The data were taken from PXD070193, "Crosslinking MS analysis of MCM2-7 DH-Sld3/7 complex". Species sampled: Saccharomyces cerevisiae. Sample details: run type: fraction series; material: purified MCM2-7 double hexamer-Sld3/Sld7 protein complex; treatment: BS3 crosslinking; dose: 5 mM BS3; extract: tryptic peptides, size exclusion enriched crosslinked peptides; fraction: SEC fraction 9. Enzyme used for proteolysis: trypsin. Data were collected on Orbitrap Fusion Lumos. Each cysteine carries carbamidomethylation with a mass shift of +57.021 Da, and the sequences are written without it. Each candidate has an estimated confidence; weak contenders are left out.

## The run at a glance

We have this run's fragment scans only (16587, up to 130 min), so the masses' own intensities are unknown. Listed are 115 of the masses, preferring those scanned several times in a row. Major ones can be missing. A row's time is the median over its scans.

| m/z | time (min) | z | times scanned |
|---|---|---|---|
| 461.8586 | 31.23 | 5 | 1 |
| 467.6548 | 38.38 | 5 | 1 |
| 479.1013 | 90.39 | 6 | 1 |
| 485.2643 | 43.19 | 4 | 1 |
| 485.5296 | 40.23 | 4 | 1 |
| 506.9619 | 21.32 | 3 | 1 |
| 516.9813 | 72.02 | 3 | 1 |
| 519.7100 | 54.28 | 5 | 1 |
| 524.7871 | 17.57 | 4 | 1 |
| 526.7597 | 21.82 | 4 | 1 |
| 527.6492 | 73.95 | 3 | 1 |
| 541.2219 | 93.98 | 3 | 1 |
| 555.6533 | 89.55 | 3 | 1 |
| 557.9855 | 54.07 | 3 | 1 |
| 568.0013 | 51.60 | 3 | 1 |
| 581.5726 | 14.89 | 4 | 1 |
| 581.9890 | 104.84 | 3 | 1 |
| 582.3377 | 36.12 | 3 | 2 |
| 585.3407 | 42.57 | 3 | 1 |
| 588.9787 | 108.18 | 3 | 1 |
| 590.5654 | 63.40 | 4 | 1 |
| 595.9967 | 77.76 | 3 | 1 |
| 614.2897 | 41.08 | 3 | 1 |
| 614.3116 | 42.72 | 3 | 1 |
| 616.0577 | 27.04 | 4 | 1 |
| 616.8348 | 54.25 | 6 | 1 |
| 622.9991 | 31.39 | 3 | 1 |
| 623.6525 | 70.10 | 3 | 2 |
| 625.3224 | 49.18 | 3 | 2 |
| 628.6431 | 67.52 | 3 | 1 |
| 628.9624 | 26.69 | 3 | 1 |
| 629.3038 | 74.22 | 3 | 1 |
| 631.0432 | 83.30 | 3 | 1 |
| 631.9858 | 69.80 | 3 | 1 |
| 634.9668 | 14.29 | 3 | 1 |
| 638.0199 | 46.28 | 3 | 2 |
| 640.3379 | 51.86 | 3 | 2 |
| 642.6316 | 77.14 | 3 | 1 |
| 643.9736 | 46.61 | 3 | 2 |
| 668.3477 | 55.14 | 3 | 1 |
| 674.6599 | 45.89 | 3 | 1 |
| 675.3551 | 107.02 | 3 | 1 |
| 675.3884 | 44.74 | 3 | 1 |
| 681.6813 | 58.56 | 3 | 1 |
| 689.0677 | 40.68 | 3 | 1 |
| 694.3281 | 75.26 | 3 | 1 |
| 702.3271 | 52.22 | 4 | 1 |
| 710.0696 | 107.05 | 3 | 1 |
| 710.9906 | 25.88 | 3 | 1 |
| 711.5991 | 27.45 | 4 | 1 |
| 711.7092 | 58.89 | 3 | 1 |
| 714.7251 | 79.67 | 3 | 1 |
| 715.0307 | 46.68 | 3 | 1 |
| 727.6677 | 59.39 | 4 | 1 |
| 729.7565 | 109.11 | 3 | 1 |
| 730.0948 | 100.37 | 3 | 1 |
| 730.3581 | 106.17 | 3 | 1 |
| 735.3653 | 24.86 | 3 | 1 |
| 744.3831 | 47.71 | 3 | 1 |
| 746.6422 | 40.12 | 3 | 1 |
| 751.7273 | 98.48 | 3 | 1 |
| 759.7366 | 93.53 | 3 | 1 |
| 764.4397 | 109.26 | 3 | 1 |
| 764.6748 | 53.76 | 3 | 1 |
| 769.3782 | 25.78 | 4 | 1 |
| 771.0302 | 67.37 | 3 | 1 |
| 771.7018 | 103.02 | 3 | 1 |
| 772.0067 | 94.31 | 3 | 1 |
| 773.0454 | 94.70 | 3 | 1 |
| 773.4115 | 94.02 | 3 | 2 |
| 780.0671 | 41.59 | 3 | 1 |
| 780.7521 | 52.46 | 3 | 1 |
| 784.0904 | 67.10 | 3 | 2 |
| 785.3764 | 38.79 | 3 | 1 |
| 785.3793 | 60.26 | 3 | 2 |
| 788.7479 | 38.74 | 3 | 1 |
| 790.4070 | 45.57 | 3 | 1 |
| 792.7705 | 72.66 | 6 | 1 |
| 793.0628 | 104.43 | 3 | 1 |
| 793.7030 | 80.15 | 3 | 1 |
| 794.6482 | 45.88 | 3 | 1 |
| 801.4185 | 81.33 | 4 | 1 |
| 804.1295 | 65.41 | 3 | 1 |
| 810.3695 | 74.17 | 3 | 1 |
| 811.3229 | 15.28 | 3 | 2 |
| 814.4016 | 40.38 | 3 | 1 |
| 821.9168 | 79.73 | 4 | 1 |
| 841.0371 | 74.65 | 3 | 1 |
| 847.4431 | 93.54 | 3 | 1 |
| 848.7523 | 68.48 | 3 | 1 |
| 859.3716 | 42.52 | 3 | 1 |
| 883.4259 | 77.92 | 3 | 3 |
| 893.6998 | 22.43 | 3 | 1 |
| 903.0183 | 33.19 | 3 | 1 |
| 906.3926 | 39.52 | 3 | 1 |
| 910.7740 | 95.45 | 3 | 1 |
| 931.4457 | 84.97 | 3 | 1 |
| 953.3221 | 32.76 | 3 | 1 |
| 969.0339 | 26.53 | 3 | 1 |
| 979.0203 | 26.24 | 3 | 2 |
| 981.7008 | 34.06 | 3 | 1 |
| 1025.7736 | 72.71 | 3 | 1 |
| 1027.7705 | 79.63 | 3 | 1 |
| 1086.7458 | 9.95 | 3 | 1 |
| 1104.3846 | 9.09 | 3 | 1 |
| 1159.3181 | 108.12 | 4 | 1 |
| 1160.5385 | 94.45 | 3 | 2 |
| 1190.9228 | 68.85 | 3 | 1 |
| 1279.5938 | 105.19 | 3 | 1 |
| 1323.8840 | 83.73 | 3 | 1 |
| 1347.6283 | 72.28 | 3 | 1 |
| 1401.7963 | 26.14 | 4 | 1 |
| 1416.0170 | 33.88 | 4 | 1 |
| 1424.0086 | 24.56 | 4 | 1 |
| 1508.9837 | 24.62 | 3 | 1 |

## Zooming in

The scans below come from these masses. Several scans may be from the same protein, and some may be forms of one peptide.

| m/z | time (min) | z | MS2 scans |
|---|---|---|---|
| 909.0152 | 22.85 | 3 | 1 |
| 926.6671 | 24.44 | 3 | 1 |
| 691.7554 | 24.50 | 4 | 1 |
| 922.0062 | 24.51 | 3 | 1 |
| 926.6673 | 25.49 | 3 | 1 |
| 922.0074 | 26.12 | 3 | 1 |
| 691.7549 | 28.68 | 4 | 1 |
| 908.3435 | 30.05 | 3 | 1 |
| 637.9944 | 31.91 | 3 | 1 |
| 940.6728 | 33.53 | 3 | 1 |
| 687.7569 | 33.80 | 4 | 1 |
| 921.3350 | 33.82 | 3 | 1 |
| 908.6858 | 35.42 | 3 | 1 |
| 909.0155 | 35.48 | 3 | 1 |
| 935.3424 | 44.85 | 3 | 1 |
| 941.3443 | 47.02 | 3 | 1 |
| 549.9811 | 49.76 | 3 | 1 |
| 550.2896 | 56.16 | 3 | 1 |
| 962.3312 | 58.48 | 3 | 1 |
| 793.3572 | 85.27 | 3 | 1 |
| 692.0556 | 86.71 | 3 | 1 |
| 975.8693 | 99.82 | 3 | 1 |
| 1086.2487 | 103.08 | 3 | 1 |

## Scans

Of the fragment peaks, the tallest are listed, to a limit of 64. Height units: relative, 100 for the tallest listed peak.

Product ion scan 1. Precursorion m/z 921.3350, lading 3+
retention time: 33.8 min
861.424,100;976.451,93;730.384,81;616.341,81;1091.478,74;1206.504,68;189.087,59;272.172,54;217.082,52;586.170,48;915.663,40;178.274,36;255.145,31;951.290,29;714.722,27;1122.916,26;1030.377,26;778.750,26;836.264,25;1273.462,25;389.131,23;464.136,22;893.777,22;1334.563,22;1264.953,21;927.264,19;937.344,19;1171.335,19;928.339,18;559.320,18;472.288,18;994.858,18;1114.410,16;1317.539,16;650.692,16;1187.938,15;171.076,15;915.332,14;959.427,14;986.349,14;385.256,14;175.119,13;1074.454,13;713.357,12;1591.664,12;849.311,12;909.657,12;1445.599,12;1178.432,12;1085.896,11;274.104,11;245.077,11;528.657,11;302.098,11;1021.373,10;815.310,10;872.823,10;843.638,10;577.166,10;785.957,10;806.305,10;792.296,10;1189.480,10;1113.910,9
Fragment assignments: 175.119 [y1 +R], 272.172 [y2 +P], 385.256 [y3 +L], 472.288 [y4 +S], 559.320 [y5 +S], 616.341 [y6 +G], 730.384 [y7 +N], 861.424 [y8 +M], 976.451 [y9 +D], 1091.478 [y10 +D], 1206.504 [y11 +D], 1334.563 [y12 +Q], 1591.664 [y14 +EQ], 994.858 [y17 2+ +D[Cation:Ca]ED], 1030.377 [y18 2+ +A], 1122.916 [y20 2+ +GQ], 1273.462 [y23 2+ +GDE], 849.311 [y23 3+], 217.082 [b2 +SE], 274.104 [b3 +G], 389.131 [b4 +D], 927.264 [b9], 1171.335 [b11 +ED], 255.145 [y2-NH3], 713.357 [y7-NH3], 959.427 [y9-NH3], 1074.454 [y10-NH3], 1189.480 [y11-NH3], 1317.539 [y12-NH3], 1445.599 [y13-NH3], 986.349 [y17-NH3 2+], 1021.373 [y18-H2O 2+], 1085.896 [y19-NH3 2+], 1113.910 [y20-H2O 2+], 1114.410 [y20-NH3 2+], 1178.432 [y21-H2O 2+], 1264.953 [y23-NH3 2+], 189.087 [a2], 915.332 [parent-H2O 3+], 915.663 [parent-NH3 3+], 245.077 [internal DE], 302.098 [internal EGD]
Shortlist:
  SEGDEGQADEDEQQDDDMNGSSLPR plus a calcium ion in place of two protons (+37.947 Da), site not determined [fairly confident, 90%]
From: DNA replication licensing factor MCM6 (MCM6, P53091)

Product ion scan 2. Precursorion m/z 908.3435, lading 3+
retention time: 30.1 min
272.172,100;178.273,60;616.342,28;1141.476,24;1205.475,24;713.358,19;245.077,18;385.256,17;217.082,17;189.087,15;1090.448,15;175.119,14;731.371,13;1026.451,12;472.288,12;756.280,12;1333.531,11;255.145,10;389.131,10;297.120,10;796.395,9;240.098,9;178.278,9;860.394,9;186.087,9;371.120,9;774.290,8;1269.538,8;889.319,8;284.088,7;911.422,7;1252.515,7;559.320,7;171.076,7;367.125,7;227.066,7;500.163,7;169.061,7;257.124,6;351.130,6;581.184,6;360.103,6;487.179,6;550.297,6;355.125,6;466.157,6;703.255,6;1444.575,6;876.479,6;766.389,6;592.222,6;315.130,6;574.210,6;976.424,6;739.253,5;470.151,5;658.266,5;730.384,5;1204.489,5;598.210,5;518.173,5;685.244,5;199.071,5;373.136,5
Against scan 1, the neutral mass is about 38.97 Da lighter. The peaks in common include scan 1's b2, b4, y1, y2, y3, y4, y5 and y6.
Fragment assignments: 175.119 [y1 +R], 272.172 [y2 +P], 385.256 [y3 +L], 472.288 [y4 +S], 559.320 [y5 +S], 616.342 [y6 +G], 713.358 [y7 +N[Ammonia-loss]], 860.394 [y8 +M[Oxidation]], 1090.448 [y10 +DD], 1205.475 [y11 +D], 1333.531 [y12 +Q], 217.082 [b2 +SE], 389.131 [b4 +GD], 518.173 [b5 +E], 703.255 [b7 +GQ], 774.290 [b8 +A], 889.319 [b9 +D], 255.145 [y2-NH3], 796.395 [y8-CH4SO], 911.422 [y9-CH4SO], 1026.451 [y10-CH4SO], 1141.476 [y11-CH4SO], 1269.538 [y12-CH4SO], 658.266 [y12-H2O 2+], 1444.575 [y13-NH3], 199.071 [b2-H2O], 371.120 [b4-H2O], 500.163 [b5-H2O], 685.244 [b7-H2O], 756.280 [b8-H2O], 189.087 [a2], 186.087 [internal GQ], 227.066 [internal DE-H2O], 245.077 [internal DE], 257.124 [internal QQ], 297.120 [internal EGQ-H2O], 315.130 [internal EGQ], 355.125 [internal DEQ-H2O], 360.103 [internal DED], 373.136 [internal DEQ], 487.179 [internal QQDD]
Shortlist:
  SEGDEGQADEDEQQDDDM[Oxidation]N[Ammonia-loss]GSSLPR [leaning, 75%]
  anything else [doubtful, 25%]
From: DNA replication licensing factor MCM6 (MCM6, P53091), if the peptide is right

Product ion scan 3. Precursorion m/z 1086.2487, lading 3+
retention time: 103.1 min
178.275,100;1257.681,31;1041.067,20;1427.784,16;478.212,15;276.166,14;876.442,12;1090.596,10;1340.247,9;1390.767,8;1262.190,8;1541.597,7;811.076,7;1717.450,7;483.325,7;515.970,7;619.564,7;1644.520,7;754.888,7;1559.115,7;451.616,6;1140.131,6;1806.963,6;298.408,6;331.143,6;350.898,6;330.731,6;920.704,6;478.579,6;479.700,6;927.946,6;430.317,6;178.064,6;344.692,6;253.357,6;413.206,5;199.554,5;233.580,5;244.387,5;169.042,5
Fragment assignments: 276.166 [y2 +TR], 876.442 [y8], 1257.681 [y12], 1427.784 [y14 +GL], 1041.067 [y20 2+], 1090.596 [y21 2+ +V], 1140.131 [y22 2+ +V], 331.143 [b2 +CK[Acetyl]], 478.212 [b3 +F], 413.206 [internal PDVT]
Shortlist:
  CK[Acetyl]FTGVEIVVPDVTQLGLPGVKPSSTLDTR selected as M+1 [fairly confident, 85%]
  anything else [doubtful, 15%]
From: DNA replication licensing factor MCM6 (MCM6, P53091)

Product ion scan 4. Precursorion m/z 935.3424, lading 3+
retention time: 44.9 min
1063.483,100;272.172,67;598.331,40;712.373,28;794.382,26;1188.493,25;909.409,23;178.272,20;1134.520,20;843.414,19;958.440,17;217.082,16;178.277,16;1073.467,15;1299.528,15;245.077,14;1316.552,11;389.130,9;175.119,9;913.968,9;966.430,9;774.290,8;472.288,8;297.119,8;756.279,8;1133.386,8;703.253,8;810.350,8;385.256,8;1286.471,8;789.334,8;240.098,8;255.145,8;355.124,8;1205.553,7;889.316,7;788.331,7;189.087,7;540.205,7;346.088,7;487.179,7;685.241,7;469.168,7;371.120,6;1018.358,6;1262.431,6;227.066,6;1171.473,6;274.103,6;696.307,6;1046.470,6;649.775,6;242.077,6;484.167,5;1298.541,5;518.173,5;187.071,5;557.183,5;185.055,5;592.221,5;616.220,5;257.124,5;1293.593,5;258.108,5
Relative to scan 1, the neutral mass is about 42.02 Da heavier. Shared peaks include that scan's b2, b3, b4, y1, y2, y3 and y4.
Fragment assignments: 175.119 [y1 +R], 272.172 [y2 +P], 385.256 [y3 +L], 472.288 [y4 +S], 696.307 [y6 +GS[Phospho]], 810.350 [y7 +N], 1286.471 [y11], 217.082 [b2 +SE], 274.103 [b3 +G], 389.130 [b4 +D], 518.173 [b5 +E], 703.253 [b7 +GQ], 774.290 [b8 +A], 889.316 [b9 +D], 1018.358 [b10 +E], 1133.386 [b11 +D], 1262.431 [b12 +E], 255.145 [y2-NH3], 598.331 [y6-H3PO4], 712.373 [y7-H3PO4], 843.414 [y8-H3PO4], 958.440 [y9-H3PO4], 1073.467 [y10-H3PO4], 1188.493 [y11-H3PO4], 1316.552 [y12-H3PO4], 371.120 [b4-H2O], 557.183 [b6-H2O], 685.241 [b7-H2O], 756.279 [b8-H2O], 189.087 [a2], 187.071 [internal EG], 227.066 [internal DE-H2O], 240.098 [internal EQ-H2O], 245.077 [internal DE], 257.124 [internal QQ], 258.108 [internal EQ], 346.088 [internal DDD], 487.179 [internal QQDD]
Shortlist:
  SEGDEGQADEDEQQDDDMNGS[Phospho]SLPR [fairly confident, 95%]
From: DNA replication licensing factor MCM6 (MCM6, P53091)

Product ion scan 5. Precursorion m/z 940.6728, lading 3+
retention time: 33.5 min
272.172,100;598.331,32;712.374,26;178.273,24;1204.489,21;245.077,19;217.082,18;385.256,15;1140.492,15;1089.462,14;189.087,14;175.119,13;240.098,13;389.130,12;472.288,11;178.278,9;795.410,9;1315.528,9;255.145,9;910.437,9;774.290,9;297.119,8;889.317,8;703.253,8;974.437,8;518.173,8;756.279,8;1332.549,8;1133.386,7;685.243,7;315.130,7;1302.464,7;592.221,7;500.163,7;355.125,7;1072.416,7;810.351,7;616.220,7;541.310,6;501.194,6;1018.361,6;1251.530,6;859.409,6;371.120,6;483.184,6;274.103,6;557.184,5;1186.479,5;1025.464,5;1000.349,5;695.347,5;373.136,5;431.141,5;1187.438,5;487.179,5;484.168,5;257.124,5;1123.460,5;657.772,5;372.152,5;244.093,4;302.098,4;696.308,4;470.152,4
Relative to scan 4, the neutral mass is about 15.99 Da heavier. Recurring here: scan 4's b10, b11, y1, y2, y3, y4, y6 and y7. Moved by the same mass: that scan's y11 to 1302.464.
Fragment assignments: 175.119 [y1 +R], 272.172 [y2 +P], 385.256 [y3 +L], 472.288 [y4 +S], 696.308 [y6 +GS[Phospho]], 810.351 [y7 +N], 1072.416 [y9 +DM[Oxidation]], 1187.438 [y10 +D], 1302.464 [y11 +D], 217.082 [b2 +SE], 274.103 [b3 +G], 389.130 [b4 +D], 518.173 [b5 +E], 703.253 [b7 +GQ], 774.290 [b8 +A], 889.317 [b9 +D], 1018.361 [b10 +E], 1133.386 [b11 +D], 255.145 [y2-NH3], 541.310 [y5-H3PO4], 598.331 [y6-H3PO4], 712.374 [y7-H3PO4], 859.409 [y8-H3PO4], 974.437 [y9-H3PO4], 1089.462 [y10-H3PO4], 1204.489 [y11-H3PO4], 1332.549 [y12-H3PO4], 371.120 [b4-H2O], 500.163 [b5-H2O], 557.184 [b6-H2O], 685.243 [b7-H2O], 756.279 [b8-H2O], 1000.349 [b10-H2O], 189.087 [a2], 244.093 [internal QD], 245.077 [internal DE], 257.124 [internal QQ], 297.119 [internal EGQ-H2O], 302.098 [internal EGD], 315.130 [internal EGQ], 355.125 [internal DEQ-H2O], 372.152 [internal QQD], 373.136 [internal DEQ], 431.141 [internal EGDE], 487.179 [internal QQDD], 501.194 [internal DEQQ]
Shortlist:
  SEGDEGQADEDEQQDDDM[Oxidation]NGS[Phospho]SLPR [fairly confident, 95%]
From: DNA replication licensing factor MCM6 (MCM6, P53091)

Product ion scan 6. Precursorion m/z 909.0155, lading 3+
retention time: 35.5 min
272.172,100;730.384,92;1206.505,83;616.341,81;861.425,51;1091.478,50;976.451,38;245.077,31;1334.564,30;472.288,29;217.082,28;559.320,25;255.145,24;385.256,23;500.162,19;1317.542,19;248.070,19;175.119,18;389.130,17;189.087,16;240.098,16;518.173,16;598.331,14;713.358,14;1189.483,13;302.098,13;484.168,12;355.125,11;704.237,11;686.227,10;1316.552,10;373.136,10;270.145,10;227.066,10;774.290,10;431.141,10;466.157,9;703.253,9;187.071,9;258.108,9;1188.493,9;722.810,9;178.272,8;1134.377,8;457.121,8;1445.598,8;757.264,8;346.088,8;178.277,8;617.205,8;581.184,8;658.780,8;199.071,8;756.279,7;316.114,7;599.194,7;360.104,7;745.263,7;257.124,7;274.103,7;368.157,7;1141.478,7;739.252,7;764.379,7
Fragment assignments: 175.119 [y1 +R], 272.172 [y2 +P], 385.256 [y3 +L], 472.288 [y4 +S], 559.320 [y5 +S], 616.341 [y6 +G], 730.384 [y7 +N], 861.425 [y8 +M], 976.451 [y9 +D], 1091.478 [y10 +D], 1206.505 [y11 +D], 1334.564 [y12 +Q], 217.082 [b2 +SE], 274.103 [b3 +G], 389.130 [b4 +D], 518.173 [b5 +E], 703.253 [b7 +GQ], 774.290 [b8 +A], 255.145 [y2-NH3], 598.331 [y6-H2O], 713.358 [y7-NH3], 1188.493 [y11-H2O], 1189.483 [y11-NH3], 1316.552 [y12-H2O], 1317.542 [y12-NH3], 658.780 [y12-H2O 2+], 1445.598 [y13-H2O], 199.071 [b2-H2O], 500.162 [b5-H2O], 686.227 [b7-NH3], 756.279 [b8-H2O], 757.264 [b8-NH3], 189.087 [a2], 187.071 [internal EG], 227.066 [internal DE-H2O], 245.077 [internal DE], 257.124 [internal GQA], 258.108 [internal Q[Deamidated]Q], 302.098 [internal EGD], 316.114 [internal ADE], 346.088 [internal DDD], 360.104 [internal DED], 373.136 [internal Q[Deamidated]QD], 431.141 [internal EGDE]
Shortlist:
  SEGDEGQADEDEQ[Deamidated]QDDDMNGSSLPR [doubtful, 30%]
  SEGDEGQADEDEQQDDDMNGSSLPR selected as M+1 [doubtful, 20%]
  SEGDEGQ[Deamidated]ADEDEQQDDDMNGSSLPR [doubtful, 15%]
  anything else [doubtful, 35%]
From: DNA replication licensing factor MCM6 (MCM6, P53091), if the peptide is right

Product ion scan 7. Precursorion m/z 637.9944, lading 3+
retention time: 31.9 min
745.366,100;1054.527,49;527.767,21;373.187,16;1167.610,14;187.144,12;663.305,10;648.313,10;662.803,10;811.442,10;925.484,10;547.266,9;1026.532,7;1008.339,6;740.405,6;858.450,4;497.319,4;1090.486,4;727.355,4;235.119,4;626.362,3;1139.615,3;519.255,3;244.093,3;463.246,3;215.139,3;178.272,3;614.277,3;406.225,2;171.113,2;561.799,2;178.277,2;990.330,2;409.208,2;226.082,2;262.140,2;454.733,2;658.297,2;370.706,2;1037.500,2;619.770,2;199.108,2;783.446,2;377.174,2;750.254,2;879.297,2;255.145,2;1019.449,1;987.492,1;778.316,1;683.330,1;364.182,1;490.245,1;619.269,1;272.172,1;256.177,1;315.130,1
Fragment assignments: 272.172 [y2 +PR], 490.245 [y4 +SM], 547.266 [y5 +G], 648.313 [y6 +T], 745.366 [y7 +P], 373.187 [y7 2+], 858.450 [y8 +I], 987.492 [y9 +E], 256.177 [b2 +VR], 497.319 [b4 +IQ], 626.362 [b5 +E], 740.405 [b6 +N], 370.706 [b6 2+], 811.442 [b7 +A], 406.225 [b7 2+], 925.484 [b8 +N], 463.246 [b8 2+], 1054.527 [b9 +E], 527.767 [b9 2+], 1167.610 [b10 +I], 255.145 [y2-NH3], 727.355 [y7-H2O], 364.182 [y7-H2O 2+], 454.733 [b8-NH3 2+], 1037.500 [b9-NH3], 519.255 [b9-NH3 2+], 783.446 [a7], 1026.532 [a9], 1139.615 [a10], 171.113 [internal PT-CO], 199.108 [internal PT], 226.082 [internal EN-H2O], 244.093 [internal EN], 315.130 [internal ENA]
Shortlist:
  VRIQENANEIPTGSMPR [confident, 99%]
From: DNA replication licensing factor MCM6 (MCM6, P53091)

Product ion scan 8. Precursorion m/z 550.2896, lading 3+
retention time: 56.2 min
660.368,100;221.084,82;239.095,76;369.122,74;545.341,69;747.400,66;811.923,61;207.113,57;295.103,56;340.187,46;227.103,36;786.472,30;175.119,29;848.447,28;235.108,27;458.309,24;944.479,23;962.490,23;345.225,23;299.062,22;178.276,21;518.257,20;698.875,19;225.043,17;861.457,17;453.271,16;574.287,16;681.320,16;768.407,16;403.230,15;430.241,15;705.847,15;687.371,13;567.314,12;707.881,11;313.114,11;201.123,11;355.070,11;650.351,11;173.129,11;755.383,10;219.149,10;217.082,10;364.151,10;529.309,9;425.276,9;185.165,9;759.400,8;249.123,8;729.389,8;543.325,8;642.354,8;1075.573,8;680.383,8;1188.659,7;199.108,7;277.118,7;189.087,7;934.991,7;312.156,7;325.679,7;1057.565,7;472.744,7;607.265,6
Fragment assignments: 175.119 [y1 +R], 345.225 [y2 +K[Acetyl]], 458.309 [y3 +L], 545.341 [y4 +S], 660.368 [y5 +D], 747.400 [y6 +S], 848.447 [y7 +T], 962.490 [y8 +N], 1075.573 [y9 +L], 1188.659 [y10 +L], 707.881 [y12 2+ +PE], 235.108 [b2 +YA], 574.287 [b5 +PEL], 687.371 [b6 +L], 642.354 [y5-H2O], 729.389 [y6-H2O], 944.479 [y8-H2O], 472.744 [y8-H2O 2+], 1057.565 [y9-H2O], 650.351 [y11-H2O 2+], 698.875 [y12-H2O 2+], 207.113 [a2], 173.129 [internal SL-CO], 189.087 [internal TS], 199.108 [internal PE-CO], 201.123 [internal SL], 227.103 [internal PE], 340.187 [internal PEL], 453.271 [internal PELL], 567.314 [internal PELLN]
Shortlist:
  YAPELLNTSDSLK[Acetyl]R [fairly confident, 90%]
From: DNA replication licensing factor MCM6 (MCM6, P53091)

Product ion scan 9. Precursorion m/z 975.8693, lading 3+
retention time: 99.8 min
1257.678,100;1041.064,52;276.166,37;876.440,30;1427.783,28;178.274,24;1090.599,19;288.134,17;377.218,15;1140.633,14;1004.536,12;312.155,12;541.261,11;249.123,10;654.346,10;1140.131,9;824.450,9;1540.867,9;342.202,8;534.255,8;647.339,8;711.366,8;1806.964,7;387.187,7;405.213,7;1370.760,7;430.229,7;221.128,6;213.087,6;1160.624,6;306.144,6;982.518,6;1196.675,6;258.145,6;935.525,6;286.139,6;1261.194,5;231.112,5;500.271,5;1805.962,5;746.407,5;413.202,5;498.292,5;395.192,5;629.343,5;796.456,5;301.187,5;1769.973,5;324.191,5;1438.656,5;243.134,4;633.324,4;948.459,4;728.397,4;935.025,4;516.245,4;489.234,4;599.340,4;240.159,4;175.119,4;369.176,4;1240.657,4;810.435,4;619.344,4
Fragment assignments: 175.119 [y1 +R], 276.166 [y2 +T], 876.440 [y8], 1004.536 [y9 +K], 1160.624 [y11 +GV], 629.343 [y12 2+ +P], 1370.760 [y13 +L], 1427.783 [y14 +G], 1540.867 [y15 +L], 1769.973 [y17 +TQ], 935.025 [y18 2+ +V], 1041.064 [y20 2+ +PD], 1090.599 [y21 2+ +V], 1140.131 [y22 2+ +V], 1196.675 [y23 2+ +I], 1261.194 [y24 2+ +E], 249.123 [b2 +FT], 306.144 [b3 +G], 405.213 [b4 +V], 534.255 [b5 +E], 647.339 [b6 +I], 746.407 [b7 +V], 1257.678 [b12], 1240.657 [y12-NH3], 231.112 [b2-H2O], 288.134 [b3-H2O], 516.245 [b5-H2O], 728.397 [b7-H2O], 1805.962 [b18-NH3], 221.128 [a2], 377.218 [a4], 619.344 [a6], 213.087 [internal PD], 243.134 [internal EI], 258.145 [internal TGV], 286.139 [internal GVE], 312.155 [internal VPD], 324.191 [internal VEI-H2O], 342.202 [internal VEI], 387.187 [internal TGVE], 413.202 [internal PDVT], 541.261 [internal PDVTQ], 654.346 [internal PDVTQL], 935.525 [y18 2+ isotope], 1140.633 [y22 2+ isotope], 1806.964 [b18-NH3 isotope]
Shortlist:
  FTGVEIVVPDVTQLGLPGVKPSSTLDTR [confident, 99%]
From: DNA replication licensing factor MCM6 (MCM6, P53091)

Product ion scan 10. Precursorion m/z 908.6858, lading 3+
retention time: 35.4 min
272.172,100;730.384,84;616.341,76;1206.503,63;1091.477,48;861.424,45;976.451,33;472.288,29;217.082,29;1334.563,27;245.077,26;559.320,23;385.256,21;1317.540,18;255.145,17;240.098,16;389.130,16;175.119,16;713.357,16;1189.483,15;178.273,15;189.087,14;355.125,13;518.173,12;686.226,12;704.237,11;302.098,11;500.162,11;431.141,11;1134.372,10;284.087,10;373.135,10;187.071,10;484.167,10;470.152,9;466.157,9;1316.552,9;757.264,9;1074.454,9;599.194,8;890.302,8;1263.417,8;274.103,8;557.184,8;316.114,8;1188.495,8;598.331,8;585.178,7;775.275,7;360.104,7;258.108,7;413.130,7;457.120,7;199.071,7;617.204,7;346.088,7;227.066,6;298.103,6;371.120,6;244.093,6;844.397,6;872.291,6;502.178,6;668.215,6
Against scan 1, the neutral mass is about 37.95 Da lighter. The peaks in common include that scan's y5, y6, y7, y8, y9, y10, y11 and y12.
Fragment assignments: 175.119 [y1 +R], 272.172 [y2 +P], 385.256 [y3 +L], 472.288 [y4 +S], 559.320 [y5 +S], 616.341 [y6 +G], 730.384 [y7 +N], 861.424 [y8 +M], 976.451 [y9 +D], 1091.477 [y10 +D], 1206.503 [y11 +D], 1334.563 [y12 +Q], 217.082 [b2 +SE], 274.103 [b3 +G], 389.130 [b4 +D], 518.173 [b5 +E], 255.145 [y2-NH3], 598.331 [y6-H2O], 713.357 [y7-NH3], 844.397 [y8-NH3], 1074.454 [y10-NH3], 1188.495 [y11-H2O], 1189.483 [y11-NH3], 1316.552 [y12-H2O], 1317.540 [y12-NH3], 199.071 [b2-H2O], 371.120 [b4-H2O], 500.162 [b5-H2O], 557.184 [b6-H2O], 686.226 [b7-NH3], 757.264 [b8-NH3], 872.291 [b9-NH3], 189.087 [a2], 187.071 [internal EG], 227.066 [internal DE-H2O], 240.098 [internal EQ-H2O], 244.093 [internal QD], 245.077 [internal DE], 258.108 [internal EQ], 284.087 [internal EGD-H2O], 298.103 [internal ADE-H2O], 302.098 [internal EGD], 316.114 [internal ADE], 346.088 [internal DDD], 355.125 [internal DEQ-H2O], 360.104 [internal DED], 373.135 [internal DEQ], 431.141 [internal EGDE], 502.178 [internal EDEQ]
Shortlist:
  SEGDEGQADEDEQQDDDMNGSSLPR [confident, 99%]
From: DNA replication licensing factor MCM6 (MCM6, P53091)

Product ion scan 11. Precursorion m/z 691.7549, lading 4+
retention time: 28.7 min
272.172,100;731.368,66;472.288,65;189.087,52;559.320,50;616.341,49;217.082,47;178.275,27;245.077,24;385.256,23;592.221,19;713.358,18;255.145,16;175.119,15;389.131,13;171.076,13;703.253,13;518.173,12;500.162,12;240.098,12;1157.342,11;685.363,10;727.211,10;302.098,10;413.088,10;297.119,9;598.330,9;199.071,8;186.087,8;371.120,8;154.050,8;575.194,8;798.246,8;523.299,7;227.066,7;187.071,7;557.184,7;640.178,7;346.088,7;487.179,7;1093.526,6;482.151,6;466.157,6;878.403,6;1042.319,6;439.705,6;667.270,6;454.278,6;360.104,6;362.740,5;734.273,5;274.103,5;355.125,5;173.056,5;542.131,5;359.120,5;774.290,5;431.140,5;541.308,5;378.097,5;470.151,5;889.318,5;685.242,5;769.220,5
Relative to scan 10, this peptide measures about 39.95 Da heavier. The peaks in common include that scan's b4, b5, y1, y2, y3, y4, y5 and y6.
Fragment assignments: 175.119 [y1 +R], 272.172 [y2 +P], 385.256 [y3 +L], 472.288 [y4 +S], 559.320 [y5 +S], 616.341 [y6 +G], 217.082 [b2 +SE], 274.103 [b3 +G], 389.131 [b4 +D], 518.173 [b5 +E], 575.194 [b6 +G], 703.253 [b7 +Q], 774.290 [b8 +A], 1042.319 [b10 +D[Cation:Al]E], 1157.342 [b11 +D], 255.145 [y2-NH3], 454.278 [y4-H2O], 541.308 [y5-H2O], 598.330 [y6-H2O], 713.358 [y7-NH3], 667.270 [y12-NH3 2+], 199.071 [b2-H2O], 371.120 [b4-H2O], 500.162 [b5-H2O], 557.184 [b6-H2O], 685.242 [b7-H2O], 189.087 [a2], 173.056 [internal GD], 186.087 [internal GQ], 187.071 [internal EG], 227.066 [internal DE-H2O], 245.077 [internal DE], 302.098 [internal EGD], 346.088 [internal DDD], 359.120 [internal QDD], 378.097 [internal DDM[Oxidation]], 431.140 [internal EGDE], 487.179 [internal QQDD]
Shortlist:
  SEGDEGQADEDEQQDDDM[Oxidation]NGSSLPR with an aluminium ion in place of three protons (+23.958 Da); the site is not settled [fairly confident, 90%]
From: DNA replication licensing factor MCM6 (MCM6, P53091)

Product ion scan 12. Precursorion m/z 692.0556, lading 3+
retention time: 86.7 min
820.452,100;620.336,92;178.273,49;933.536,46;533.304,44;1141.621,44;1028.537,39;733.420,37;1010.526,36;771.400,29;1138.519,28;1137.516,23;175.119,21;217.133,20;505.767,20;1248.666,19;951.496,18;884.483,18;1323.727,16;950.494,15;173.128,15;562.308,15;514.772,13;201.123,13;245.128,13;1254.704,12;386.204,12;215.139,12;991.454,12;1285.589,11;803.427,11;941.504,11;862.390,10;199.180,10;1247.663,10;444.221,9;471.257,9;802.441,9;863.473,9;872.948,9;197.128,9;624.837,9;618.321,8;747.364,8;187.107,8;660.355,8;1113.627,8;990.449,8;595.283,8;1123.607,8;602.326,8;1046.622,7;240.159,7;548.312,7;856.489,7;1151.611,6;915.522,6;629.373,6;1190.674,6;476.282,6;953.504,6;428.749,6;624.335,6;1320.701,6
Fragment assignments: 175.119 [y1 +R], 476.282 [y4 +TVT], 533.304 [y5 +G], 620.336 [y6 +S], 733.420 [y7 +I], 820.452 [y8 +S], 933.536 [y9 +L], 1046.622 [y10 +L], 1190.674 [y12 +GS], 771.400 [b6], 386.204 [b6 2+], 884.483 [b7 +I], 941.504 [b8 +G], 471.257 [b8 2+], 1028.537 [b9 +S], 514.772 [b9 2+], 1141.621 [b10 +L], 1254.704 [b11 +L], 602.326 [y6-H2O], 802.441 [y8-H2O], 803.427 [y8-NH3], 915.522 [y9-H2O], 1010.526 [b9-H2O], 505.767 [b9-H2O 2+], 1123.607 [b10-H2O], 562.308 [b10-H2O 2+], 1323.727 [b12-H2O], 201.123 [a2], 856.489 [a7], 1113.627 [a10]
Shortlist:
  DIRSEK[Acetyl]IGSLLSISGTVTR [fairly confident, 90%]
From: DNA replication licensing factor MCM6 (MCM6, P53091)

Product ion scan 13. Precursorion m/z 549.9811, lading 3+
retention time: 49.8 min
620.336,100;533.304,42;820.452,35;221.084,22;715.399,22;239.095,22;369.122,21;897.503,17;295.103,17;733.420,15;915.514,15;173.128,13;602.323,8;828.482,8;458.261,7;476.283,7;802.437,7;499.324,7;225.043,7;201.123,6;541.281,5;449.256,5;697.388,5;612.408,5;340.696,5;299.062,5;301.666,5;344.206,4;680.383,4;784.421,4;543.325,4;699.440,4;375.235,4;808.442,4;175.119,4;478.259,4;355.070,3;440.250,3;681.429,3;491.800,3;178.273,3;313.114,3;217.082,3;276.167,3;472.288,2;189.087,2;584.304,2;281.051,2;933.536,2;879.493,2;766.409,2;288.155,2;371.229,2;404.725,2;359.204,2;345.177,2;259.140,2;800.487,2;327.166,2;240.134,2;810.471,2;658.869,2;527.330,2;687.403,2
Relative to scan 12, the neutral mass is about 426.22 Da lighter. Recurring here: scan 12's y1, y4, y5, y6, y7, y8 and y9. Shifted by that mass: that scan's b6 to 345.177 (b3 here), b7 to 458.261 (b4 here), b10 to 715.399 (b7 here), b11 to 828.482 (b8 here).
Fragment assignments: 175.119 [y1 +R], 276.167 [y2 +T], 375.235 [y3 +V], 476.283 [y4 +T], 533.304 [y5 +G], 620.336 [y6 +S], 733.420 [y7 +I], 820.452 [y8 +S], 933.536 [y9 +L], 217.082 [b2 +SE], 345.177 [b3 +K], 458.261 [b4 +I], 715.399 [b7 +GSL], 828.482 [b8 +L], 915.514 [b9 +S], 259.140 [y2-NH3], 802.437 [y8-H2O], 327.166 [b3-H2O], 440.250 [b4-H2O], 584.304 [b6-H2O], 697.388 [b7-H2O], 810.471 [b8-H2O], 897.503 [b9-H2O], 449.256 [b9-H2O 2+], 189.087 [a2], 687.403 [a7], 800.487 [a8], 173.128 [internal SL-CO], 201.123 [internal SL], 288.155 [internal SIS], 371.229 [internal EKI]
Shortlist:
  SEKIGSLLSISGTVTR [confident, 99%]
From: DNA replication licensing factor MCM6 (MCM6, P53091)

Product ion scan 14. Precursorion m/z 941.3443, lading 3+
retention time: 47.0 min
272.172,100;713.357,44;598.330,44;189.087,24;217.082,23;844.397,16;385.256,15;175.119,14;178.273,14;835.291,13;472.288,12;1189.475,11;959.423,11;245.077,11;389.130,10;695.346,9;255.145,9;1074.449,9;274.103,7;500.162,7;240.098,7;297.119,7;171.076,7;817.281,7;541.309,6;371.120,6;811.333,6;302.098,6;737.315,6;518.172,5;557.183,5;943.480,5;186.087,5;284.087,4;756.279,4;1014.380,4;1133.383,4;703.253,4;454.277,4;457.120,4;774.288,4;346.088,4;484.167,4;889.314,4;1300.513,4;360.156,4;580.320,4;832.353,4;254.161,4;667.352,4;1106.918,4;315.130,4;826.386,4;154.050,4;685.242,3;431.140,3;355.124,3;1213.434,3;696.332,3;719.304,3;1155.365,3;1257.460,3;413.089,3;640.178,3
Fragment assignments: 175.119 [y1 +R], 272.172 [y2 +P], 385.256 [y3 +L], 472.288 [y4 +S], 811.333 [y7 +N[Deamidated]GS[Phospho]], 217.082 [b2 +SE], 274.103 [b3 +G], 389.130 [b4 +D], 518.172 [b5 +E], 703.253 [b7 +GQ], 774.288 [b8 +A], 889.314 [b9 +D], 1133.383 [b11 +ED], 254.161 [y2-H2O], 255.145 [y2-NH3], 454.277 [y4-H2O], 541.309 [y5-H3PO4], 598.330 [y6-H3PO4], 713.357 [y7-H3PO4], 371.120 [b4-H2O], 500.162 [b5-H2O], 557.183 [b6-H2O], 685.242 [b7-H2O], 756.279 [b8-H2O], 189.087 [a2], 186.087 [internal GQ], 245.077 [internal DE], 284.087 [internal EGD-H2O], 297.119 [internal EGQ-H2O], 302.098 [internal EGD], 315.130 [internal EGQ], 346.088 [internal DDD], 431.140 [internal EGDE]
Shortlist:
  SEGDEGQADEDEQQDDDM[Oxidation]N[Deamidated]GS[Phospho]SLPR selected as M+1 [fairly confident, 85%]
  SEGDEGQADEDEQQDDDM[Oxidation]NGS[Phospho]SLPR selected as M+2 [doubtful, 5%]
Deamidation and a 13C precursor both add about 1 Da.
From: DNA replication licensing factor MCM6 (MCM6, P53091)

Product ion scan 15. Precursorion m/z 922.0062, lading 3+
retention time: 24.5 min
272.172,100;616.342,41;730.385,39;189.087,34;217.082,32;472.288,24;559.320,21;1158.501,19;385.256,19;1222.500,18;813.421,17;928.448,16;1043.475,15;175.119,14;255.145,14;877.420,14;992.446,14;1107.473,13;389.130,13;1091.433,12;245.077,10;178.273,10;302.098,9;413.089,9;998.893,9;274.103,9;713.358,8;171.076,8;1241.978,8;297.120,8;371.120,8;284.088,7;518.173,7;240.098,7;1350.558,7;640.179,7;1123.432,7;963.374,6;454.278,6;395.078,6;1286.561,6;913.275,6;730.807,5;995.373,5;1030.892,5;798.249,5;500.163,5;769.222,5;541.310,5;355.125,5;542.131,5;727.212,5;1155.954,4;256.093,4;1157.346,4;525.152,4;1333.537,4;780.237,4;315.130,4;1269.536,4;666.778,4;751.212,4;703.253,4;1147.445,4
Same neutral mass as scan 11, in a different charge state, but 4 min earlier. A modification may sit on another residue here, which would move the fragments between the two sites. Shared peaks include scan 11's b4, b11, y1, y2, y3, y4, y5 and y6.
Fragment assignments: 175.119 [y1 +R], 272.172 [y2 +P], 385.256 [y3 +L], 472.288 [y4 +S], 559.320 [y5 +S], 616.342 [y6 +G], 730.385 [y7 +N], 877.420 [y8 +M[Oxidation]], 992.446 [y9 +D], 1107.473 [y10 +D], 1222.500 [y11 +D], 1350.558 [y12 +Q], 217.082 [b2 +SE], 274.103 [b3 +G], 389.130 [b4 +D], 542.131 [b5 +E[Cation:Al]], 727.212 [b7 +GQ], 798.249 [b8 +A], 913.275 [b9 +D], 1157.346 [b11 +ED], 255.145 [y2-NH3], 454.278 [y4-H2O], 541.310 [y5-H2O], 713.358 [y7-NH3], 813.421 [y8-CH4SO], 928.448 [y9-CH4SO], 1043.475 [y10-CH4SO], 1158.501 [y11-CH4SO], 1286.561 [y12-CH4SO], 1333.537 [y12-NH3], 666.778 [y12-H2O 2+], 730.807 [y13-H2O 2+], 256.093 [b3-H2O], 371.120 [b4-H2O], 780.237 [b8-H2O], 189.087 [a2], 245.077 [internal DE], 284.088 [internal EGD-H2O], 302.098 [internal EGD], 315.130 [internal QAD]
Shortlist:
  SEGDEGQADEDEQQDDDM[Oxidation]NGSSLPR + an aluminium ion in place of three protons (+23.958 Da) (site open) [fairly confident, 90%]
From: DNA replication licensing factor MCM6 (MCM6, P53091)

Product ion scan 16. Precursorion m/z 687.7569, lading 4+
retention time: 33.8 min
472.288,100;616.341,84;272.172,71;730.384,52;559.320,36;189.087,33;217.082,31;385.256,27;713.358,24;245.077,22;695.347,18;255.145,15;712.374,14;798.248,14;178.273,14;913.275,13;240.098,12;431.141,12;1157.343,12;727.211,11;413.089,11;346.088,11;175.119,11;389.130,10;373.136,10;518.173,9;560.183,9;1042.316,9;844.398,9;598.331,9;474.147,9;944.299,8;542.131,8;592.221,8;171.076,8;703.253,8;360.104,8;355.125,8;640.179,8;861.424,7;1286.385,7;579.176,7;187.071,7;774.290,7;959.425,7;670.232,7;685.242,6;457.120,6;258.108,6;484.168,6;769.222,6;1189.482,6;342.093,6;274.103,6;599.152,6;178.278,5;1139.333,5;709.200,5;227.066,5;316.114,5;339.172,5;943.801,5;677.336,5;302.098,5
Compared with scan 11, this peptide measures about 15.99 Da lighter. Shared peaks include scan 11's b10, b11, y1, y2, y3, y4, y5 and y6.
Fragment assignments: 175.119 [y1 +R], 272.172 [y2 +P], 385.256 [y3 +L], 472.288 [y4 +S], 559.320 [y5 +S], 616.341 [y6 +G], 730.384 [y7 +N], 861.424 [y8 +M], 217.082 [b2 +SE], 274.103 [b3 +G], 413.089 [b4 +D[Cation:Al]], 542.131 [b5 +E], 599.152 [b6 +G], 727.211 [b7 +Q], 798.248 [b8 +A], 913.275 [b9 +D], 1042.316 [b10 +E], 1157.343 [b11 +D], 1286.385 [b12 +E], 255.145 [y2-NH3], 598.331 [y6-H2O], 712.374 [y7-H2O], 713.358 [y7-NH3], 844.398 [y8-NH3], 959.425 [y9-NH3], 1189.482 [y11-NH3], 709.200 [b7-H2O], 1139.333 [b11-H2O], 189.087 [a2], 187.071 [internal EG], 227.066 [internal DE-H2O], 240.098 [internal EQ-H2O], 245.077 [internal DE], 258.108 [internal EQ], 316.114 [internal ADE], 342.093 [internal DED-H2O], 346.088 [internal DDD], 355.125 [internal DEQ-H2O], 360.104 [internal DED], 373.136 [internal DEQ], 431.141 [internal ADED], 474.147 [internal QDDD]
Shortlist:
  SEGDEGQADEDEQQDDDMNGSSLPR with an aluminium ion in place of three protons (+23.958 Da); the site is not settled [fairly confident, 90%]
From: DNA replication licensing factor MCM6 (MCM6, P53091)

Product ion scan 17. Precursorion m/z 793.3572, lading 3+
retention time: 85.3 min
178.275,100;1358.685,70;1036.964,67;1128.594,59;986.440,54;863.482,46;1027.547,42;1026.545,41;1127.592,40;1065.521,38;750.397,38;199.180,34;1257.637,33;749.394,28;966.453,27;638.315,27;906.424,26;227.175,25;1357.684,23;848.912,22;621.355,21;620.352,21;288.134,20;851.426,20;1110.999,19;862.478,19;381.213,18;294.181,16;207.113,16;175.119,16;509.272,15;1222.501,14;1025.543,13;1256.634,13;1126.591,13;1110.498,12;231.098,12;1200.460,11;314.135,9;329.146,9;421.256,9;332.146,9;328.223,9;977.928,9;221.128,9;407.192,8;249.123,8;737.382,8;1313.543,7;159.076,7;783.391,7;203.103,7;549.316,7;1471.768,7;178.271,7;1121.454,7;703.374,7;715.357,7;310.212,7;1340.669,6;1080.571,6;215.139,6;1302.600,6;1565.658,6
Fragment assignments: 294.181 [y2 +FK], 381.213 [y3 +S], 509.272 [y4 +Q], 638.315 [y5 +E], 737.382 [y6 +V], 851.426 [y7 +N], 966.453 [y8 +D], 1065.521 [y9 +V], 703.374 [y12 2+ +RAI], 783.391 [y13 2+ +C], 848.912 [y14 2+ +M], 906.424 [y15 2+ +D], 986.440 [y16 2+ +C], 1036.964 [y17 2+ +T], 1110.498 [y18 2+ +F], 159.076 [b2 +AS], 407.192 [b4 +FT], 1200.460 [b10], 1313.543 [b11 +I], 977.928 [y16-NH3 2+], 288.134 [b3-H2O], 329.146 [internal VDN], 1110.999 [y18 2+ isotope]
Shortlist:
  ASFTCDMCRAIVDNVEQSFK [confident, 99%]
From: DNA replication licensing factor MCM6 (MCM6, P53091)

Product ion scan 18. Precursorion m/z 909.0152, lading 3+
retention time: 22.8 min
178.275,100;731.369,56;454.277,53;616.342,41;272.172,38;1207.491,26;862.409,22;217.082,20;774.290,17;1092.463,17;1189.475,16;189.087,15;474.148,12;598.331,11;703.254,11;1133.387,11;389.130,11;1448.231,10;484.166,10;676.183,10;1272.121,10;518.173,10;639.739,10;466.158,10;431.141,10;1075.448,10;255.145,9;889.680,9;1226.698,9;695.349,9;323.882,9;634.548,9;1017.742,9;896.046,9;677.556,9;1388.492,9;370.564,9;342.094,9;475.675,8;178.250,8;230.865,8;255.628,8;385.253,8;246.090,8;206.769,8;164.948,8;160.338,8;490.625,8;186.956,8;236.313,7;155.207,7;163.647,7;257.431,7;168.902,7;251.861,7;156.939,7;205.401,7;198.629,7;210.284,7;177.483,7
Against scan 10, the neutral mass is about 0.99 Da heavier. Recurring here: scan 10's b2, b4, b5, y2, y3 and y6. Shifted by that mass: that scan's y7 to 731.369, y8 to 862.409, y10 to 1092.463, y11 to 1207.491.
Fragment assignments: 272.172 [y2 +PR], 385.253 [y3 +L], 616.342 [y6 +GSS], 731.369 [y7 +N[Deamidated]], 862.409 [y8 +M], 1092.463 [y10 +DD], 1207.491 [y11 +D], 217.082 [b2 +SE], 389.130 [b4 +GD], 518.173 [b5 +E], 703.254 [b7 +GQ], 774.290 [b8 +A], 1133.387 [b11 +DED], 255.145 [y2-NH3], 454.277 [y4-H2O], 598.331 [y6-H2O], 1189.475 [y11-H2O], 189.087 [a2], 431.141 [internal EGDE], 474.148 [internal QDDD]
Shortlist:
  SEGDEGQADEDEQQDDDMN[Deamidated]GSSLPR [confident, 99%]
From: DNA replication licensing factor MCM6 (MCM6, P53091)

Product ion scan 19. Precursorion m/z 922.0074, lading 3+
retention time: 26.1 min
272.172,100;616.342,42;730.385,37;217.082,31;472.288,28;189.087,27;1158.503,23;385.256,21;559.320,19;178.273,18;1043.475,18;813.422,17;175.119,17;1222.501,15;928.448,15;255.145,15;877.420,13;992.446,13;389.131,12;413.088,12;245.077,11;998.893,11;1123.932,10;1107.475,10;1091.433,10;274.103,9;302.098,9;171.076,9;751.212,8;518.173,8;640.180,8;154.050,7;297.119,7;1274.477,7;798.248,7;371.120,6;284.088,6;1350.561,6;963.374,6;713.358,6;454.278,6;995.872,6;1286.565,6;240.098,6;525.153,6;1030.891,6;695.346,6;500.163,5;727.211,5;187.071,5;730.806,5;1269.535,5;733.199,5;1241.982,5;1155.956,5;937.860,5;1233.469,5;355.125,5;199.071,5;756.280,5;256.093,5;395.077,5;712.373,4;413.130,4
Fragment assignments: -
Shortlist: not identified

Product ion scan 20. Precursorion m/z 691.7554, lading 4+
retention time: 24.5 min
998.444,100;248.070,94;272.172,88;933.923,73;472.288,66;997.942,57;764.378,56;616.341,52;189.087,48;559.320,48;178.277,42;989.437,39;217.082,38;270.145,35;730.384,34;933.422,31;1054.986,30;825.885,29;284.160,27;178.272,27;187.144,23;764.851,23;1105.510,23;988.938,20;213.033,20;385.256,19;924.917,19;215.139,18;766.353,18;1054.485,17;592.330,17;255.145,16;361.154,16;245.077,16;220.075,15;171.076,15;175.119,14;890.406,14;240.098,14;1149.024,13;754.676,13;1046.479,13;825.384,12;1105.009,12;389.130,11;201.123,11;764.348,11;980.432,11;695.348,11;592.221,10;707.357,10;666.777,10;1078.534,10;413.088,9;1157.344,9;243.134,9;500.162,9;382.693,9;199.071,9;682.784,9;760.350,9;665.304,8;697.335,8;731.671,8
Fragment assignments: 175.119 [y1 +R], 272.172 [y2 +P], 385.256 [y3 +L], 472.288 [y4 +S], 559.320 [y5 +S], 616.341 [y6 +G], 730.384 [y7 +N], 217.082 [b2 +SE], 389.130 [b4 +GD], 1157.344 [b11], 255.145 [y2-NH3], 666.777 [y12-H2O 2+], 199.071 [b2-H2O], 189.087 [a2]
Shortlist:
  SEGDEGQADEDEQQDDDM[Oxidation]NGSSLPR with an aluminium ion in place of three protons (+23.958 Da); the site is not settled [tentative, 40%]
  anything else [tentative, 60%]
From: DNA replication licensing factor MCM6 (MCM6, P53091), if the peptide is right

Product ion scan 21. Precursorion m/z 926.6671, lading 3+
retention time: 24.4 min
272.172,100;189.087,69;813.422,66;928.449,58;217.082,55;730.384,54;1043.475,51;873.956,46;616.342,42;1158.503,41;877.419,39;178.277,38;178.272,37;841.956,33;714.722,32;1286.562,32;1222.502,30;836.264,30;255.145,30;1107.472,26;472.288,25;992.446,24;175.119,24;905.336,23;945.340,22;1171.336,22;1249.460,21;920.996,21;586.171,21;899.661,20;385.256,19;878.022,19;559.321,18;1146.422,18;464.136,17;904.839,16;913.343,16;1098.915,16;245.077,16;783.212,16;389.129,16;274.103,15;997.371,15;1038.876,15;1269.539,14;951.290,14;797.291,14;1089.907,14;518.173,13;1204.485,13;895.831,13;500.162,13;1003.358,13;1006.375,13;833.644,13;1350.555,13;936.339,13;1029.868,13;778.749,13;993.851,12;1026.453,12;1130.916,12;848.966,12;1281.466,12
Compared with scan 1, the neutral mass is about 16.00 Da heavier. The peaks in common include that scan's b11, y1, y2, y3, y4, y5, y6 and y7. Shifted by that mass: that scan's y8 to 877.419, y9 to 992.446, y10 to 1107.472, y11 to 1222.502, y12 to 1350.555.
Fragment assignments: 175.119 [y1 +R], 272.172 [y2 +P], 385.256 [y3 +L], 472.288 [y4 +S], 559.321 [y5 +S], 616.342 [y6 +G], 730.384 [y7 +N], 877.419 [y8 +M[Oxidation]], 992.446 [y9 +D], 1107.472 [y10 +D], 1222.502 [y11 +D], 1350.555 [y12 +Q], 945.340 [y16 2+], 1130.916 [y20 2+], 1281.466 [y23 2+ +GDE], 217.082 [b2 +SE], 274.103 [b3 +G], 389.129 [b4 +D], 518.173 [b5 +E], 1171.336 [b11], 255.145 [y2-NH3], 813.422 [y8-CH4SO], 928.449 [y9-CH4SO], 1043.475 [y10-CH4SO], 1158.503 [y11-CH4SO], 1204.485 [y11-H2O], 1286.562 [y12-CH4SO], 913.343 [y16-CH4SO 2+], 936.339 [y16-H2O 2+], 993.851 [y17-H2O 2+], 1029.868 [y18-NH3 2+], 1098.915 [y20-CH4SO 2+], 1249.460 [y23-CH4SO 2+], 500.162 [b5-H2O], 189.087 [a2], 905.336 [parent-CH4SO 3+], 920.996 [parent-NH3 3+], 245.077 [internal DE]
Shortlist:
  SEGDEGQADEDEQQDDDM[Oxidation]NGSSLPR + a calcium ion in place of two protons (+37.947 Da) (site open) [fairly confident, 90%]
From: DNA replication licensing factor MCM6 (MCM6, P53091)

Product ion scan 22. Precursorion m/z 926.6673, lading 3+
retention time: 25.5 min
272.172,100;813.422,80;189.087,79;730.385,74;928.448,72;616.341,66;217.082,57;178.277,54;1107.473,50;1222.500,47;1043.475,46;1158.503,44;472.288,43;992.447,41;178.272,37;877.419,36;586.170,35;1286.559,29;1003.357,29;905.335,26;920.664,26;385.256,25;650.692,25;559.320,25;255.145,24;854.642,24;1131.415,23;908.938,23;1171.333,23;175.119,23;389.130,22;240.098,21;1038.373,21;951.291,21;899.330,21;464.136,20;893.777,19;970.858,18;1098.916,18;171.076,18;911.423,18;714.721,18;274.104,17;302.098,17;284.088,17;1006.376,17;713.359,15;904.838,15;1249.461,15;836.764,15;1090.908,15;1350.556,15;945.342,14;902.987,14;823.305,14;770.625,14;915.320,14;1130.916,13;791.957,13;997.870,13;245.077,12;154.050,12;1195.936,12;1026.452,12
The same precursor as scan 21. A modification may sit on another residue here, which would move the fragments between the two sites. Shared peaks include that scan's y7, y8, y9, y10, y11, y12, y16 2+ and y20 2+.
Fragment assignments: 175.119 [y1 +R], 272.172 [y2 +P], 385.256 [y3 +L], 472.288 [y4 +S], 559.320 [y5 +S], 616.341 [y6 +G], 730.385 [y7 +N], 877.419 [y8 +M[Oxidation]], 992.447 [y9 +D], 1107.473 [y10 +D], 1222.500 [y11 +D], 1350.556 [y12 +Q], 945.342 [y16 2+], 1038.373 [y18 2+ +AD], 1130.916 [y20 2+ +GQ], 854.642 [y23 3+ +GDE], 217.082 [b2 +SE], 274.104 [b3 +G], 389.130 [b4 +D], 1171.333 [b11], 255.145 [y2-NH3], 713.359 [y7-NH3], 813.422 [y8-CH4SO], 928.448 [y9-CH4SO], 1043.475 [y10-CH4SO], 1158.503 [y11-CH4SO], 1286.559 [y12-CH4SO], 1006.376 [y18-CH4SO 2+], 1098.916 [y20-CH4SO 2+], 189.087 [a2], 905.335 [parent-CH4SO 3+], 920.664 [parent-H2O 3+], 245.077 [internal DE], 284.088 [internal EGD-H2O], 302.098 [internal EGD], 1131.415 [y20 2+ isotope]
Shortlist:
  SEGDEGQADEDEQQDDDM[Oxidation]NGSSLPR plus a calcium ion in place of two protons (+37.947 Da), site not determined [fairly confident, 90%]
From: DNA replication licensing factor MCM6 (MCM6, P53091)

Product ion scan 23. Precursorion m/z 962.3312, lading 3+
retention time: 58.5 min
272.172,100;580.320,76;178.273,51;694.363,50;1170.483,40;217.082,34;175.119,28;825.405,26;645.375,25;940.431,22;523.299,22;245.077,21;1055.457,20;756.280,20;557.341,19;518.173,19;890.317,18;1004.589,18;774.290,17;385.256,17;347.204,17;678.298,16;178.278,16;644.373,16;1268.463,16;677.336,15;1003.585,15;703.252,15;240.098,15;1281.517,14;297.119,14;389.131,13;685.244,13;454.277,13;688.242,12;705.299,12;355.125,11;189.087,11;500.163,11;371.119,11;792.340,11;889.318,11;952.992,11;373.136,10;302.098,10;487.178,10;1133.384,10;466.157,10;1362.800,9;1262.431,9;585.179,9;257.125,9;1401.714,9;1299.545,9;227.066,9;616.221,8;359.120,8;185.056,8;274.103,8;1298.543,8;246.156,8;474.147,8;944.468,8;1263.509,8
Fragment assignments: 175.119 [y1 +R], 272.172 [y2 +P], 385.256 [y3 +L], 890.317 [y7], 217.082 [b2 +SE], 274.103 [b3 +G], 389.131 [b4 +D], 518.173 [b5 +E], 703.252 [b7 +GQ], 774.290 [b8 +A], 889.318 [b9 +D], 1133.384 [b11 +ED], 1262.431 [b12 +E], 454.277 [y4-H3PO4], 678.298 [y6-H3PO4], 792.340 [y7-H3PO4], 1268.463 [y11-H3PO4], 371.119 [b4-H2O], 500.163 [b5-H2O], 685.244 [b7-H2O], 756.280 [b8-H2O], 189.087 [a2], 257.125 [internal GQA], 302.098 [internal EGD], 355.125 [internal DEQ-H2O], 359.120 [internal QDD], 373.136 [internal DEQ], 474.147 [internal QDDD], 487.178 [internal QQDD]
Shortlist:
  SEGDEGQADEDEQQDDDMNGS[Phospho]S[Phospho]LPR selected as M+1 [confident, 99%]
From: DNA replication licensing factor MCM6 (MCM6, P53091)

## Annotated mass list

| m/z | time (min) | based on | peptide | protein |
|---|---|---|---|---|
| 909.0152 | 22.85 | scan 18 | SEGDEGQADEDEQQDDDMN[Deamidated]GSSLPR | MCM6 |
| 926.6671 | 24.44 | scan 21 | SEGDEGQADEDEQQDDDM[Oxidation]NGSSLPR with a calcium ion in place of two protons (+37.947 Da) (unlocalised) | MCM6 |
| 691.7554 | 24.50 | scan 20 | SEGDEGQADEDEQQDDDM[Oxidation]NGSSLPR and an aluminium ion in place of three protons (+23.958 Da), position not fixed by the fragments (only a guess) | MCM6, if the peptide is right |
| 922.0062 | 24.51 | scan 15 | SEGDEGQADEDEQQDDDM[Oxidation]NGSSLPR and an aluminium ion in place of three protons (+23.958 Da), position not fixed by the fragments | MCM6 |
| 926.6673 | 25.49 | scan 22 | SEGDEGQADEDEQQDDDM[Oxidation]NGSSLPR and a calcium ion in place of two protons (+37.947 Da), position not fixed by the fragments | MCM6 |
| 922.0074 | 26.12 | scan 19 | not assigned | - |
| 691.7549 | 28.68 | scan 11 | SEGDEGQADEDEQQDDDM[Oxidation]NGSSLPR with an aluminium ion in place of three protons (+23.958 Da); the site is not settled | MCM6 |
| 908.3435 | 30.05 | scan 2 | SEGDEGQADEDEQQDDDM[Oxidation]N[Ammonia-loss]GSSLPR (uncertain) | MCM6, if the peptide is right |
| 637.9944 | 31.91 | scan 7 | VRIQENANEIPTGSMPR | MCM6 |
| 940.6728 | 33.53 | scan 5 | SEGDEGQADEDEQQDDDM[Oxidation]NGS[Phospho]SLPR | MCM6 |
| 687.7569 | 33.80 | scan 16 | SEGDEGQADEDEQQDDDMNGSSLPR with an aluminium ion in place of three protons (+23.958 Da) (unlocalised) | MCM6 |
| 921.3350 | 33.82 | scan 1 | SEGDEGQADEDEQQDDDMNGSSLPR + a calcium ion in place of two protons (+37.947 Da) (site open) | MCM6 |
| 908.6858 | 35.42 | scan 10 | SEGDEGQADEDEQQDDDMNGSSLPR | MCM6 |
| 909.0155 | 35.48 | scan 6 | SEGDEGQADEDEQ[Deamidated]QDDDMNGSSLPR (only a guess) | MCM6, if the peptide is right |
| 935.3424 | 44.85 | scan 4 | SEGDEGQADEDEQQDDDMNGS[Phospho]SLPR | MCM6 |
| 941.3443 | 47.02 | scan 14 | SEGDEGQADEDEQQDDDM[Oxidation]N[Deamidated]GS[Phospho]SLPR selected as M+1 | MCM6 |
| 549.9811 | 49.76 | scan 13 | SEKIGSLLSISGTVTR | MCM6 |
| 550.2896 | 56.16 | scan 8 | YAPELLNTSDSLK[Acetyl]R | MCM6 |
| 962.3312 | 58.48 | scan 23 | SEGDEGQADEDEQQDDDMNGS[Phospho]S[Phospho]LPR selected as M+1 | MCM6 |
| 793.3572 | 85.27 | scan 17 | ASFTCDMCRAIVDNVEQSFK | MCM6 |
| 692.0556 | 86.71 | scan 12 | DIRSEK[Acetyl]IGSLLSISGTVTR | MCM6 |
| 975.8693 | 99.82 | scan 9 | FTGVEIVVPDVTQLGLPGVKPSSTLDTR | MCM6 |
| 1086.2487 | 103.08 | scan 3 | CK[Acetyl]FTGVEIVVPDVTQLGLPGVKPSSTLDTR selected as M+1 | MCM6 |

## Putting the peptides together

- Scans 1, 3, 4, 5, 7, 8, 9, 10, 11, 12, 13, 14, 15, 16, 17, 18, 21, 22 and 23: 8 peptides of DNA replication licensing factor MCM6 (MCM6, P53091). These scans cover residues 192-230, 278-296, 307-326, 359-375 and 395-424 of its 1017 residues. Scans 2, 6 and 20 may belong here too.